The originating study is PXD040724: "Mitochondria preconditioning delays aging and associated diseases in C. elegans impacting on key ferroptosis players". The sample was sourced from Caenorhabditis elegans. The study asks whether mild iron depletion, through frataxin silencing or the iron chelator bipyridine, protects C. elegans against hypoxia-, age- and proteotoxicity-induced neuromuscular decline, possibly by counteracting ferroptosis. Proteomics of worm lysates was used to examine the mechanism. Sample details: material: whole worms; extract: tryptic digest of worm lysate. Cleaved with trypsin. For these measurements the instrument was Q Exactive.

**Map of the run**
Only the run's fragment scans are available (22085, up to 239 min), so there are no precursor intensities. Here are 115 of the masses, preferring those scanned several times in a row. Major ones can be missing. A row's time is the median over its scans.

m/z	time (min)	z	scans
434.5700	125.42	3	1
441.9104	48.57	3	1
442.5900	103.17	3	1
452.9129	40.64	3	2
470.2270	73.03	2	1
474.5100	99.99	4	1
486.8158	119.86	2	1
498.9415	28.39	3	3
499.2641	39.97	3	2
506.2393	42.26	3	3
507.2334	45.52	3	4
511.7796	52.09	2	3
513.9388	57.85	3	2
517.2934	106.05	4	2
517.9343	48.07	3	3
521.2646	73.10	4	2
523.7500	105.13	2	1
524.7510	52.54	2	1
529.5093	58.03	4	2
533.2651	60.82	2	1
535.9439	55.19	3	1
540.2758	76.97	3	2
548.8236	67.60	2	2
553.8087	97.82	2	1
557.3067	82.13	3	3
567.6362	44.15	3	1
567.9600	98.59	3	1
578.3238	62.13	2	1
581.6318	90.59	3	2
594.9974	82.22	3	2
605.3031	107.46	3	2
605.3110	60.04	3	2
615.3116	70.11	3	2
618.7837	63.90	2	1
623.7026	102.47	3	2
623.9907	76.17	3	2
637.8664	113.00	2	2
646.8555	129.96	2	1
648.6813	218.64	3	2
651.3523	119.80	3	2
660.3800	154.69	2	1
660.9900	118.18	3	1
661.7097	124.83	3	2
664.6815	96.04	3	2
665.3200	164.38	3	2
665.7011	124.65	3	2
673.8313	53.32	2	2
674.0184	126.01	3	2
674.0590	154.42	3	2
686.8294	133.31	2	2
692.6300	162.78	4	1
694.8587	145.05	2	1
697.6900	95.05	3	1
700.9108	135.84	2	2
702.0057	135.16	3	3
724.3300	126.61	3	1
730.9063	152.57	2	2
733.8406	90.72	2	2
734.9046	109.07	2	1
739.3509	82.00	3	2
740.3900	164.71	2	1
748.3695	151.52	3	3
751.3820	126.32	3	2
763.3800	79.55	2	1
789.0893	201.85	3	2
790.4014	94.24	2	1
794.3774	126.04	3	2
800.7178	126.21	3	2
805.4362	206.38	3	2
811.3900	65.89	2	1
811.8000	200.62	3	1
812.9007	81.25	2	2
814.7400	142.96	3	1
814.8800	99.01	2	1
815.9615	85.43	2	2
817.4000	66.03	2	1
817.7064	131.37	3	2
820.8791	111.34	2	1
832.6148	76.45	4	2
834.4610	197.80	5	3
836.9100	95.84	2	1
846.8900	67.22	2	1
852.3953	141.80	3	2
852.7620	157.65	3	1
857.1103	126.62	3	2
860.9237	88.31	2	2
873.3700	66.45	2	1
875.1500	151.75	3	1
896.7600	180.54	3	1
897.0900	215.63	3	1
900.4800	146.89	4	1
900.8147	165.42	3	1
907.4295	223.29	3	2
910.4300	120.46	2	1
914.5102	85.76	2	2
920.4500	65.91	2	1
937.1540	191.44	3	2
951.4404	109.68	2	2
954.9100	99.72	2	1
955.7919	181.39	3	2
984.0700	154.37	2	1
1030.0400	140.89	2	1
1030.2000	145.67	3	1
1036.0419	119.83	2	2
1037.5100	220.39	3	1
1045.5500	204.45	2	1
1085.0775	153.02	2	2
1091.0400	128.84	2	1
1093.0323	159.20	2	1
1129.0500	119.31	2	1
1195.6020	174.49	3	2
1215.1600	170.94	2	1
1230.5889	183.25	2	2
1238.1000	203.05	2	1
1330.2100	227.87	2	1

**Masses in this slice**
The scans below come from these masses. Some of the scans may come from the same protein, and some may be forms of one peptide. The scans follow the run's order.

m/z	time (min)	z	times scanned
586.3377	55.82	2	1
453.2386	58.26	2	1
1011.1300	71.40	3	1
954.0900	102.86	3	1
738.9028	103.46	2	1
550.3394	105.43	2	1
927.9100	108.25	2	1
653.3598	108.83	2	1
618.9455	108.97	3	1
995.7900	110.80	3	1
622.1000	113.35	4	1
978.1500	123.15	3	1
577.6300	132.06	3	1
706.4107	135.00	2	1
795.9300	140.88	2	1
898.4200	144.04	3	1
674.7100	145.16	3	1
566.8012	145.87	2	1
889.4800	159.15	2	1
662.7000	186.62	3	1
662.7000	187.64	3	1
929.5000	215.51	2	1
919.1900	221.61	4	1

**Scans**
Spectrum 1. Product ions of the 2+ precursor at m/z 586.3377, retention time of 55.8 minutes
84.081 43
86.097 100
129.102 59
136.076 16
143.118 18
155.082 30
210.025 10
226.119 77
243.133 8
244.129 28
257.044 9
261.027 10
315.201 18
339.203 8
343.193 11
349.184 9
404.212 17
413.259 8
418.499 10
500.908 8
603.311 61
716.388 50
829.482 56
Peptide call: ATAVLLAQEGAK
Confidence: 0.90
Next best: n/a
Protein: DeHydrogenases, Short chain (dhs-14, Q9N5G3)
Labelled peaks: {"84.081": "imm. K-NH3", "86.097": "imm. L/I", "129.102": "y1-H2O", "155.082": "b2-H2O", "226.119": "b3-H2O", "244.129": "b3", "315.201": "a4", "343.193": "b4", "404.212": "y4", "603.311": "y6", "716.388": "y7", "829.482": "y8"}

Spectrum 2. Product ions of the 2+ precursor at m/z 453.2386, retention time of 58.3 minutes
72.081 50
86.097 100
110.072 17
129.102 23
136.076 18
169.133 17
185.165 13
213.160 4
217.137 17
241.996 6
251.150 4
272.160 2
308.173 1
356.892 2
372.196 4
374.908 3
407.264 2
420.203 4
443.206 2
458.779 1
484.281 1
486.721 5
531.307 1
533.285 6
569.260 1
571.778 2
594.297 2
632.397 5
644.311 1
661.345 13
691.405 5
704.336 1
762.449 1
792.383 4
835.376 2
Peptide call: IMQINMR
Confidence: 0.99
Next best: n/a
Protein: DeHydrogenases, Short chain (dhs-14, Q9N5G3)
Labelled peaks: {"86.097": "imm. L/I", "217.137": "a2", "420.203": "y3", "533.285": "y4", "644.311": "y5-NH3", "661.345": "y5", "792.383": "y6"}

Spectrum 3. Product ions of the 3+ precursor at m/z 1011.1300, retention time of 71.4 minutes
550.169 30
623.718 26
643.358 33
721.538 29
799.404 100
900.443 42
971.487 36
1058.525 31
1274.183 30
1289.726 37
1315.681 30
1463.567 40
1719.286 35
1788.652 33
Peptide call: GRWDAEAPSTDASSDNLGAASATPSQGSAPR with an M+1 precursor
Confidence: 0.45
Next best: GRWDAEAPSTDASSDN(deam)LGAASATPSQGSAPR (0.15)
A deamidated peptide is hard to tell from a heavier isotope of the unmodified one.
Protein: Splicing factor 3B subunit 1 domain-containing protein (sftb-1, G5EEQ8), if the peptide is right
Labelled peaks for the leading candidate: {"799.404": "y8", "900.443": "y9", "971.487": "y10", "1058.525": "y11"}

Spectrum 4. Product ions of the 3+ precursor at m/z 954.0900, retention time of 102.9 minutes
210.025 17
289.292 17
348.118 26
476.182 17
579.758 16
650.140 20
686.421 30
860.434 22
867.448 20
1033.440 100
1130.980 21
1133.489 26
Peptide call: DSYLDSIGTGEEDDVDEDSMPSVQKK with an M+1 precursor
Confidence: 0.60
Next best: n/a
Protein: Splicing factor 3B subunit 1 domain-containing protein (sftb-1, G5EEQ8), if the peptide is right
Labelled peaks: {"348.118": "b3-H2O", "686.421": "y6", "1033.440": "y19++", "1133.489": "y21++"}

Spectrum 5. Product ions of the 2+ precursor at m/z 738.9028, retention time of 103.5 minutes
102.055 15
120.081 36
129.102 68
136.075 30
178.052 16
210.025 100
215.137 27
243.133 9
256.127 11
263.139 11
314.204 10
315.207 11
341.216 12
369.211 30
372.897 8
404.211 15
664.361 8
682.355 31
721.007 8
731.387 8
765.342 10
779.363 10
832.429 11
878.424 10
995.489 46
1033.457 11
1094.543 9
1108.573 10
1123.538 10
Peptide call: LPGTIYTAAAEIEK
Confidence: 0.90
Next best: n/a
Protein: Hydroxysteroid dehydrogenase-like protein 2 (dhs-18, Q18639)
Labelled peaks: {"102.055": "imm. E", "129.102": "y1-H2O", "136.075": "imm. Y", "256.127": "internal PGT", "341.216": "a4", "369.211": "b4", "682.355": "y13++", "731.387": "y7", "832.429": "y8", "995.489": "y9", "1108.573": "y10"}

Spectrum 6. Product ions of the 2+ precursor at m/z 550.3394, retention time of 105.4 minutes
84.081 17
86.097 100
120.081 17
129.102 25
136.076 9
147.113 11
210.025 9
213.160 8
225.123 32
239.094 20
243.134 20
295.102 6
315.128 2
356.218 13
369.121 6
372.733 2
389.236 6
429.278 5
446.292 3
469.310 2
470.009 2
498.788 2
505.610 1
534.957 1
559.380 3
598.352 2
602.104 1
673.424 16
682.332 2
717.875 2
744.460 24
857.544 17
Peptide call: (ac)-SLLAGVKLEK
Confidence: 0.99
Next best: n/a
Protein: protein-disulfide reductase (C32D5.8, Q65ZJ7)
Labelled peaks: {"84.081": "imm. K-NH3", "86.097": "imm. L/I", "129.102": "y1-H2O", "147.113": "y1", "225.123": "b2-H2O", "243.134": "b2", "356.218": "b3", "372.733": "y7++", "389.236": "y3", "429.278": "y8++", "673.424": "y6", "744.460": "y7", "857.544": "y8"}

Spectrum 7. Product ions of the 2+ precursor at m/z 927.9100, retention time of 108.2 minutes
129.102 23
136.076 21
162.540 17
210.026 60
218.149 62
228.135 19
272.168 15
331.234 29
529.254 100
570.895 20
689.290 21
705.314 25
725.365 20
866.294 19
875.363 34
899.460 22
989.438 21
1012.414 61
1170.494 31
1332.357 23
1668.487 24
Peptide call: AVGFYFSAHWC(cam)PPC(cam)R
Confidence: 0.90
Next best: n/a
Protein: protein-disulfide reductase (C32D5.8, Q65ZJ7)
Labelled peaks: {"136.076": "imm. Y", "228.135": "b3", "529.254": "y4", "689.290": "y5", "875.363": "y6", "1012.414": "y7", "1170.494": "y9"}

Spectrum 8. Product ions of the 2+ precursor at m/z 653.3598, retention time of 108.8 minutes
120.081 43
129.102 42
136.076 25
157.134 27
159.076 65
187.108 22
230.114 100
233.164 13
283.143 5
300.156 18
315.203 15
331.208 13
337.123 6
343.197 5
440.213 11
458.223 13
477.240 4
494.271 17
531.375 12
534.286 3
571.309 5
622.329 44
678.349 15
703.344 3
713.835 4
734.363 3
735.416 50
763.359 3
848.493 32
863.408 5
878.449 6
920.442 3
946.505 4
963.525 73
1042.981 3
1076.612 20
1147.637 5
Peptide call: SAAIDLIQYGVR
Confidence: 0.99
Next best: n/a
Protein: DeHydrogenases, Short chain (dhs-14, Q9N5G3)
Labelled peaks: {"136.076": "imm. Y", "159.076": "b2", "230.114": "b3", "300.156": "internal AID", "315.203": "a4", "331.208": "y3", "343.197": "b4", "440.213": "b5-H2O", "458.223": "b5", "477.240": "y4-NH3", "494.271": "y4", "571.309": "b6", "622.329": "y5", "735.416": "y6", "848.493": "y7", "946.505": "y8-NH3", "963.525": "y8", "1076.612": "y9", "1147.637": "y10"}

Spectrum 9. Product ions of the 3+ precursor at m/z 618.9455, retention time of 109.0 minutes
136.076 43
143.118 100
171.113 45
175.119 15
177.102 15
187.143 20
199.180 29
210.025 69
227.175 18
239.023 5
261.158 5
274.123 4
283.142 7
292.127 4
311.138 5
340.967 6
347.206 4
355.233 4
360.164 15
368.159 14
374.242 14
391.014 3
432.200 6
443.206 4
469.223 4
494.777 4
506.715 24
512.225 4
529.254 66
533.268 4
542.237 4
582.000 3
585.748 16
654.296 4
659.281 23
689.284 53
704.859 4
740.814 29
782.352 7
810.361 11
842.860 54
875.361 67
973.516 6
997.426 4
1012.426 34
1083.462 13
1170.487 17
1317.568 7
The same neutral mass as scan 7, at another charge. Recurring here: that scan's y4, y5, y6, y7 and y9.
Peptide call: AVGFYFSAHWC(cam)PPC(cam)R
Confidence: 0.99
Next best: n/a
Protein: protein-disulfide reductase (C32D5.8, Q65ZJ7)
Labelled peaks: {"136.076": "imm. Y", "143.118": "a2", "171.113": "b2", "175.119": "y1", "283.142": "internal FY-CO", "311.138": "internal FY", "368.159": "internal GFY", "432.200": "y3", "443.206": "internal FSAH", "506.715": "y7++", "512.225": "y4-NH3", "529.254": "y4", "542.237": "y8++", "585.748": "y9++", "659.281": "y10++", "689.284": "y5", "740.814": "y11++", "842.860": "y13++", "875.361": "y6", "1012.426": "y7", "1083.462": "y8", "1170.487": "y9", "1317.568": "y10"}

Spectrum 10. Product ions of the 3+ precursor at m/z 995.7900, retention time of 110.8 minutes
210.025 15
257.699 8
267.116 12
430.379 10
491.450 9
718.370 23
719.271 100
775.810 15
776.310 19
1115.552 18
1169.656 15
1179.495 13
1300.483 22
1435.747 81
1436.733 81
Peptide call: MYMSEHGDWYHIPYGNDAIKELSTK
Confidence: 0.60
Next best: n/a
Protein: protein-disulfide reductase (C32D5.8, Q65ZJ7), if the peptide is right
Labelled peaks: {"267.116": "a2", "718.370": "y13++", "719.271": "b11++", "775.810": "b12++", "776.310": "b12++ isotope", "1300.483": "b10", "1435.747": "y13"}

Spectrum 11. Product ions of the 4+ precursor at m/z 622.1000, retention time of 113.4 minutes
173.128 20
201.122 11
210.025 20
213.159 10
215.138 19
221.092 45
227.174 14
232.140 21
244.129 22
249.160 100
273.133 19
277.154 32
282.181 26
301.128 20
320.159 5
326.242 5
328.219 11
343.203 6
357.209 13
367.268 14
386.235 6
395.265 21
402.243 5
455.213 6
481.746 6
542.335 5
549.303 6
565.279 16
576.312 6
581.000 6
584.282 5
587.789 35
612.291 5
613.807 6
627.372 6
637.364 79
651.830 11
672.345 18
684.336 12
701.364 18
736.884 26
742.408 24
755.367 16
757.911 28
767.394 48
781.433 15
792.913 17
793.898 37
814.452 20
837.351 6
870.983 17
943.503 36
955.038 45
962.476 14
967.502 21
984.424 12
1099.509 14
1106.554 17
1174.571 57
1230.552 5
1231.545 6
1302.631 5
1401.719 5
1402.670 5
Peptide call: YGVSGIPALIIVKPDGTEVTKDGR
Confidence: 0.99
Next best: n/a
Protein: protein-disulfide reductase (C32D5.8, Q65ZJ7)
Labelled peaks: {"221.092": "b2", "232.140": "y2", "244.129": "internal GVS", "282.181": "internal IPA", "320.159": "b3", "326.242": "internal IIV", "395.265": "internal IPAL", "481.746": "y9++", "576.312": "y5", "581.000": "y16+++", "587.789": "y11++", "651.830": "y12++", "701.364": "y13++", "757.911": "y14++", "814.452": "y15++", "870.983": "y16++", "955.038": "y18++", "962.476": "y9", "1174.571": "y11", "1401.719": "y13"}

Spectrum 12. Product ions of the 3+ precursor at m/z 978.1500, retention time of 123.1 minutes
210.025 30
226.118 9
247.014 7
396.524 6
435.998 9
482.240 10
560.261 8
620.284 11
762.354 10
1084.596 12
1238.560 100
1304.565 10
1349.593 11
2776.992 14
Peptide call: AKGEVVNVSSIGAGPQAQPTFMYYAMSK with an M+1 precursor
Confidence: 0.50
Next best: n/a
Protein: DeHydrogenases, Short chain (dhs-14, Q9N5G3), if the peptide is right
Labelled peaks: {"226.118": "internal PQ", "762.354": "y6", "1084.596": "b11", "1238.560": "y10", "1349.593": "y11-NH3"}

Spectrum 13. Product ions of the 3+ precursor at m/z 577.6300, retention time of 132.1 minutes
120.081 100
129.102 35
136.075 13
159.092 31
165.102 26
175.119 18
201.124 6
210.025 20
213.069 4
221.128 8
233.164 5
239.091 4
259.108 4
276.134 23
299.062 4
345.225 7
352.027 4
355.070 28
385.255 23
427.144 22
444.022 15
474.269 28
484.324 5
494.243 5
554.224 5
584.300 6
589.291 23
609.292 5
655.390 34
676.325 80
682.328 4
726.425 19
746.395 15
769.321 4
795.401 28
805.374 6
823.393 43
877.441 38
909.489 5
Peptide call: IKFGSFDIFSDEAVR
Confidence: 0.99
Next best: n/a
Protein: Glutaredoxin 3 (glrx-3, H2KZJ5)
Labelled peaks: {"120.081": "imm. F", "175.119": "y1", "345.225": "y3", "474.269": "y4", "589.291": "y5", "676.325": "y6", "795.401": "b7", "805.374": "y7-H2O", "823.393": "y7"}

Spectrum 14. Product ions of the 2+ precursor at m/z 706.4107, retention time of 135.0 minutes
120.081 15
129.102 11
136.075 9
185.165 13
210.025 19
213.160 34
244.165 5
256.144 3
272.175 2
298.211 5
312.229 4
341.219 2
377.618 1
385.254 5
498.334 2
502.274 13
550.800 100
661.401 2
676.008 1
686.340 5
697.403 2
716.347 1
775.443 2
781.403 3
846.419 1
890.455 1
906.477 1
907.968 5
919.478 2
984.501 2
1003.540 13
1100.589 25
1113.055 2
Peptide call: VLVPPMNYIPLR
Confidence: 0.99
Next best: n/a
Protein: Splicing factor 3B subunit 1 domain-containing protein (sftb-1, G5EEQ8)
Labelled peaks: {"136.075": "imm. Y", "185.165": "a2", "213.160": "b2", "312.229": "b3", "385.254": "y3", "498.334": "y4", "502.274": "y8++", "550.800": "y9++", "661.401": "y5", "697.403": "prec-H2O++", "716.347": "internal PPMNYI", "775.443": "y6", "906.477": "y7", "1003.540": "y8", "1100.589": "y9"}

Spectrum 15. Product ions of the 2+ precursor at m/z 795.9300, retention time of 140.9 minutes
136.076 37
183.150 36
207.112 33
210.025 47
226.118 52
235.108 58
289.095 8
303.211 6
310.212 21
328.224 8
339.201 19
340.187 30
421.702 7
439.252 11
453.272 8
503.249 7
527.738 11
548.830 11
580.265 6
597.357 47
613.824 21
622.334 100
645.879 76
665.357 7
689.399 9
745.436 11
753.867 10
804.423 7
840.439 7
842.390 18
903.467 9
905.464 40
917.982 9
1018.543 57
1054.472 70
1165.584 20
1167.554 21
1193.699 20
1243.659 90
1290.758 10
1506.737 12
Peptide call: AYIPQIC(cam)GTILWR
Confidence: 0.90
Next best: n/a
Protein: Splicing factor 3B subunit 1 domain-containing protein (sftb-1, G5EEQ8)
Labelled peaks: {"136.076": "imm. Y", "207.112": "a2", "226.118": "internal PQ", "235.108": "b2", "310.212": "internal TIL-H2O", "328.224": "internal TIL", "339.201": "internal IPQ", "613.824": "y10-NH3++", "622.334": "y10++", "745.436": "y6", "905.464": "y7", "1018.543": "y8", "1243.659": "y10"}

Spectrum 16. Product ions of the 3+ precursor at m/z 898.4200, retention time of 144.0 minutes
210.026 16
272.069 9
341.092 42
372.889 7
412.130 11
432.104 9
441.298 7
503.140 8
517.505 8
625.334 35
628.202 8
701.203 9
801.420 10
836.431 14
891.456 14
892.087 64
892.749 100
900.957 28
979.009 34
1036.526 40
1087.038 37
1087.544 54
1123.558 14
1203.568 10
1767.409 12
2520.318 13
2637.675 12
Peptide call: QC(cam)C(cam)ATDGVEASYIRDEVLPSFFK with an M+1 precursor
Confidence: 0.80
Next best: Q(deam)C(cam)C(cam)ATDGVEASYIRDEVLPSFFK (0.10)
A deamidated peptide is hard to tell from a heavier isotope of the unmodified one.
Protein: Splicing factor 3B subunit 1 domain-containing protein (sftb-1, G5EEQ8)
Labelled peaks for the leading candidate: {"272.069": "b2-NH3", "432.104": "b3-NH3", "503.140": "b4-NH3", "625.334": "y5", "836.431": "y14++", "892.087": "prec-H2O+++", "900.957": "y15++", "979.009": "y17++", "1036.526": "y18++", "1087.038": "y19++", "1087.544": "y19++ isotope"}

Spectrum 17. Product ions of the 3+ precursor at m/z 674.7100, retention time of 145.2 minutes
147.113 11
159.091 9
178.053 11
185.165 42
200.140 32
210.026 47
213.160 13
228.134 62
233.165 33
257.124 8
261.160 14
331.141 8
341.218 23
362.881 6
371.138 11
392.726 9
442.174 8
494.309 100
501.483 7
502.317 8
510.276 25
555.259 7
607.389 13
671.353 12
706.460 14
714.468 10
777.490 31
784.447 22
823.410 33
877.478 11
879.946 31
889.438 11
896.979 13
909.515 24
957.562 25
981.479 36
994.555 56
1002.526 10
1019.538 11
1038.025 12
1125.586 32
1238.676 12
Peptide call: IVQQMAILMGC(cam)AVLPHLK
Confidence: 0.99
Next best: n/a
Protein: Splicing factor 3B subunit 1 domain-containing protein (sftb-1, G5EEQ8)
Labelled peaks: {"147.113": "y1", "185.165": "a2", "200.140": "internal VQ-CO", "213.160": "b2", "228.134": "internal VQ", "257.124": "internal QQ", "331.141": "internal QMA", "341.218": "b3", "494.309": "y4", "607.389": "y5", "671.353": "b6", "706.460": "y6", "777.490": "y7", "784.447": "b7", "896.979": "y16-NH3++", "994.555": "y9", "1125.586": "y10", "1238.676": "y11"}

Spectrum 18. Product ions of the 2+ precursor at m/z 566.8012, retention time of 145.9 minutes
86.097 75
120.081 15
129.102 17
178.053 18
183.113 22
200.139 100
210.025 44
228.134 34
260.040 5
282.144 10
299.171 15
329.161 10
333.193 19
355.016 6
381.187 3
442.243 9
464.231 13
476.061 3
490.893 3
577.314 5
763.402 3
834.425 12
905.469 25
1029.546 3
Peptide call: NLAAWLMWK
Confidence: 0.99
Next best: n/a
Protein: DRBM domain-containing protein (rde-4, G5EBF5)
Labelled peaks: {"86.097": "imm. L/I", "129.102": "y1-H2O", "200.139": "a2", "228.134": "b2", "282.144": "b3-NH3", "299.171": "b3", "329.161": "internal AAW", "333.193": "y2", "442.243": "internal LAAW", "464.231": "y3", "577.314": "y4", "763.402": "y5", "834.425": "y6", "905.469": "y7"}

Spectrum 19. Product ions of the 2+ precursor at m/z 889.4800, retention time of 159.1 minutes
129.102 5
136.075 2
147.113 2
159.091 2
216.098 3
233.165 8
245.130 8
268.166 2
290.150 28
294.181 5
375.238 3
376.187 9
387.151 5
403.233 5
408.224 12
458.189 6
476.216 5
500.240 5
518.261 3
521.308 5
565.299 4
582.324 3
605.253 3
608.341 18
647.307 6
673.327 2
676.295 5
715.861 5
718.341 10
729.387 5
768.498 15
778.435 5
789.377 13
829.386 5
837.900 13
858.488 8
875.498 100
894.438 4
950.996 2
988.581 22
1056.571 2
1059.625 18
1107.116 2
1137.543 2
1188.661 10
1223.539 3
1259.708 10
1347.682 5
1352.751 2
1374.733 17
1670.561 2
Peptide call: AAFIDAEALPGISLNFK with an M+1 precursor
Confidence: 0.99
Next best: n/a
Protein: Glutaredoxin 3 (glrx-3, H2KZJ5)
Labelled peaks: {"129.102": "y1-H2O", "147.113": "y1", "268.166": "internal LPG", "290.150": "b3", "294.181": "y2", "375.238": "a4", "376.187": "internal FID", "387.151": "internal DAEA", "403.233": "b4", "408.224": "y3", "518.261": "b5", "521.308": "y4", "582.324": "internal PGISLN", "608.341": "y5", "718.341": "b7", "789.377": "b8", "875.498": "y8", "988.581": "y9", "1059.625": "y10", "1188.661": "y11", "1259.708": "y12", "1374.733": "y13"}

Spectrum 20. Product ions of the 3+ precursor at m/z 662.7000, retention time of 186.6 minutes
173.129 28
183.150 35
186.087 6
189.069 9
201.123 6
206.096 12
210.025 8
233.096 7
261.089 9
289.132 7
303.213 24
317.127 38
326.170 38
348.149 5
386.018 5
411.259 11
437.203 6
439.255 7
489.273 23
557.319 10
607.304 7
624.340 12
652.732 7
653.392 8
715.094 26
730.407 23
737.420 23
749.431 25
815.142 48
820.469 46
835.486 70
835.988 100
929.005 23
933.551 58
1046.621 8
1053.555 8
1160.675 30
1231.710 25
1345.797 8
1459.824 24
Peptide call: MGQPIDIANIIAFLADRK
Confidence: 0.99
Next best: n/a
Protein: DeHydrogenases, Short chain (dhs-14, Q9N5G3)
Labelled peaks: {"186.087": "internal GQ", "189.069": "b2", "289.132": "a3", "303.213": "y2", "317.127": "b3", "326.170": "internal PID", "439.255": "internal PIDI", "489.273": "y4", "730.407": "y13++", "749.431": "y6", "820.469": "y7", "835.486": "y15++", "835.988": "y15++ isotope", "933.551": "y8", "1046.621": "y9", "1053.555": "b10", "1160.675": "y10", "1231.710": "y11", "1459.824": "y13"}

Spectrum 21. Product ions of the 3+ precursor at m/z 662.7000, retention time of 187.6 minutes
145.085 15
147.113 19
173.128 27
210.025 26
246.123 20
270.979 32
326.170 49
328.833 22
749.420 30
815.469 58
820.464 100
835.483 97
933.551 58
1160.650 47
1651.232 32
The same precursor as scan 20. The peaks in common include scan 20's y6, y7, y8 and y15++.
Peptide call: MGQPIDIANIIAFLADRK
Confidence: 0.90
Next best: n/a
Protein: DeHydrogenases, Short chain (dhs-14, Q9N5G3)
Labelled peaks: {"147.113": "y1", "326.170": "internal PID", "749.420": "y6", "820.464": "y7", "835.483": "y15++", "933.551": "y8"}

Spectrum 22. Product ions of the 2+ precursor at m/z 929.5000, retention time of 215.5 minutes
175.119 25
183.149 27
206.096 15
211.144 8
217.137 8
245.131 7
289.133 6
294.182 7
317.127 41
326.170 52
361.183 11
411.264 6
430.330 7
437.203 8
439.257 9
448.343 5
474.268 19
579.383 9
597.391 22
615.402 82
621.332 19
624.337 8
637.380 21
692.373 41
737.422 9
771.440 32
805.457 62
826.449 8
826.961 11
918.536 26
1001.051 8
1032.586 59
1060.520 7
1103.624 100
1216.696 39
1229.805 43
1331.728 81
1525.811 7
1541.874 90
Compared with scan 20, this peptide measures about 128.09 Da lighter. Shared peaks include that scan's b3. Shifted by that mass: that scan's y2 to 175.119 (y1 here), y4 to 361.183 (y3 here), y6 to 621.332 (y5 here), y7 to 692.373 (y6 here), y8 to 805.457 (y7 here).
Peptide call: MGQPIDIANIIAFLADR
Confidence: 0.99
Next best: n/a
Protein: DeHydrogenases, Short chain (dhs-14, Q9N5G3)
Labelled peaks: {"175.119": "y1", "183.149": "internal PI-CO", "211.144": "internal PI", "289.133": "a3", "317.127": "b3", "326.170": "internal PID", "361.183": "y3", "439.257": "internal PIDI", "474.268": "y4", "621.332": "y5", "624.337": "internal PIDIAN", "692.373": "y6", "771.440": "y14++", "805.457": "y7", "826.961": "y15-NH3++", "918.536": "y8", "1032.586": "y9", "1103.624": "y10", "1216.696": "y11", "1331.728": "y12", "1541.874": "y14"}

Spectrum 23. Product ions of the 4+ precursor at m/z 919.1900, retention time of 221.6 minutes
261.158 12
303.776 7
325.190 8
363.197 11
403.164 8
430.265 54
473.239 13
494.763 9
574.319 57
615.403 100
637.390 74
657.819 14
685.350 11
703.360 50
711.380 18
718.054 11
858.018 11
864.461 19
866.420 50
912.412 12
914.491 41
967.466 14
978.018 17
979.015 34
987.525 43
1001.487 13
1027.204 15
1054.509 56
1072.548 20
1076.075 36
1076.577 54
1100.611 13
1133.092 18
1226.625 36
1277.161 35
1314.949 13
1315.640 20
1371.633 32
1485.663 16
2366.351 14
Peptide call: unidentified

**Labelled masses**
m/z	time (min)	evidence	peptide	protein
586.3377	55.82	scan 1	ATAVLLAQEGAK	dhs-14
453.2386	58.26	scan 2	IMQINMR	dhs-14
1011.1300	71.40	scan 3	GRWDAEAPSTDASSDNLGAASATPSQGSAPR with an M+1 precursor (only a guess)	sftb-1, if the peptide is right
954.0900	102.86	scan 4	DSYLDSIGTGEEDDVDEDSMPSVQKK with an M+1 precursor (uncertain)	sftb-1, if the peptide is right
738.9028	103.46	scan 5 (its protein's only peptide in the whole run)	LPGTIYTAAAEIEK	dhs-18 (rests on one peptide)
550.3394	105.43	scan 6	(ac)-SLLAGVKLEK	C32D5.8
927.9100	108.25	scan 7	AVGFYFSAHWC(cam)PPC(cam)R	C32D5.8
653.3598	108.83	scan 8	SAAIDLIQYGVR	dhs-14
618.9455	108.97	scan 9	AVGFYFSAHWC(cam)PPC(cam)R	C32D5.8
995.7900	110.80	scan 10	MYMSEHGDWYHIPYGNDAIKELSTK (uncertain)	C32D5.8, if the peptide is right
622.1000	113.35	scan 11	YGVSGIPALIIVKPDGTEVTKDGR	C32D5.8
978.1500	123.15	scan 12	AKGEVVNVSSIGAGPQAQPTFMYYAMSK with an M+1 precursor (uncertain)	dhs-14, if the peptide is right
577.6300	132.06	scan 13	IKFGSFDIFSDEAVR	glrx-3
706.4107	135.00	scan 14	VLVPPMNYIPLR	sftb-1
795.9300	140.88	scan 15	AYIPQIC(cam)GTILWR	sftb-1
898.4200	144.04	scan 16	QC(cam)C(cam)ATDGVEASYIRDEVLPSFFK with an M+1 precursor (uncertain)	sftb-1
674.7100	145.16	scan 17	IVQQMAILMGC(cam)AVLPHLK	sftb-1
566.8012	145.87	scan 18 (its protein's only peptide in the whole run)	NLAAWLMWK	rde-4 (rests on one peptide)
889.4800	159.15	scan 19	AAFIDAEALPGISLNFK with an M+1 precursor	glrx-3
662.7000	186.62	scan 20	MGQPIDIANIIAFLADRK	dhs-14
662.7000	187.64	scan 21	MGQPIDIANIIAFLADRK	dhs-14
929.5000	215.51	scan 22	MGQPIDIANIIAFLADR	dhs-14
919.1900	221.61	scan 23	no label	-

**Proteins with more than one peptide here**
- Scans 1, 2, 8, 20, 21 and 22: 5 peptides of DeHydrogenases, Short chain (dhs-14, Q9N5G3). These scans cover residues 21-32, 117-123, 175-186 and 229-246 of its 279 residues. Scan 12 may belong here too.
- Scans 6, 7, 9 and 11: 3 peptides of protein-disulfide reductase (C32D5.8, Q65ZJ7). These scans cover residues 29-38, 54-68 and 126-149 of its 167 residues. Scan 10 may belong here too.
- Scans 13 and 19: 2 peptides of Glutaredoxin 3 (glrx-3, H2KZJ5). These scans cover residues 54-70 and 176-190 of its 345 residues.
- Scans 14, 15, 16 and 17: 4 peptides of Splicing factor 3B subunit 1 domain-containing protein (sftb-1, G5EEQ8). These scans cover residues 421-432, 685-702, 812-834 and 945-957 of its 1322 residues. Scans 3 and 4 may belong here too.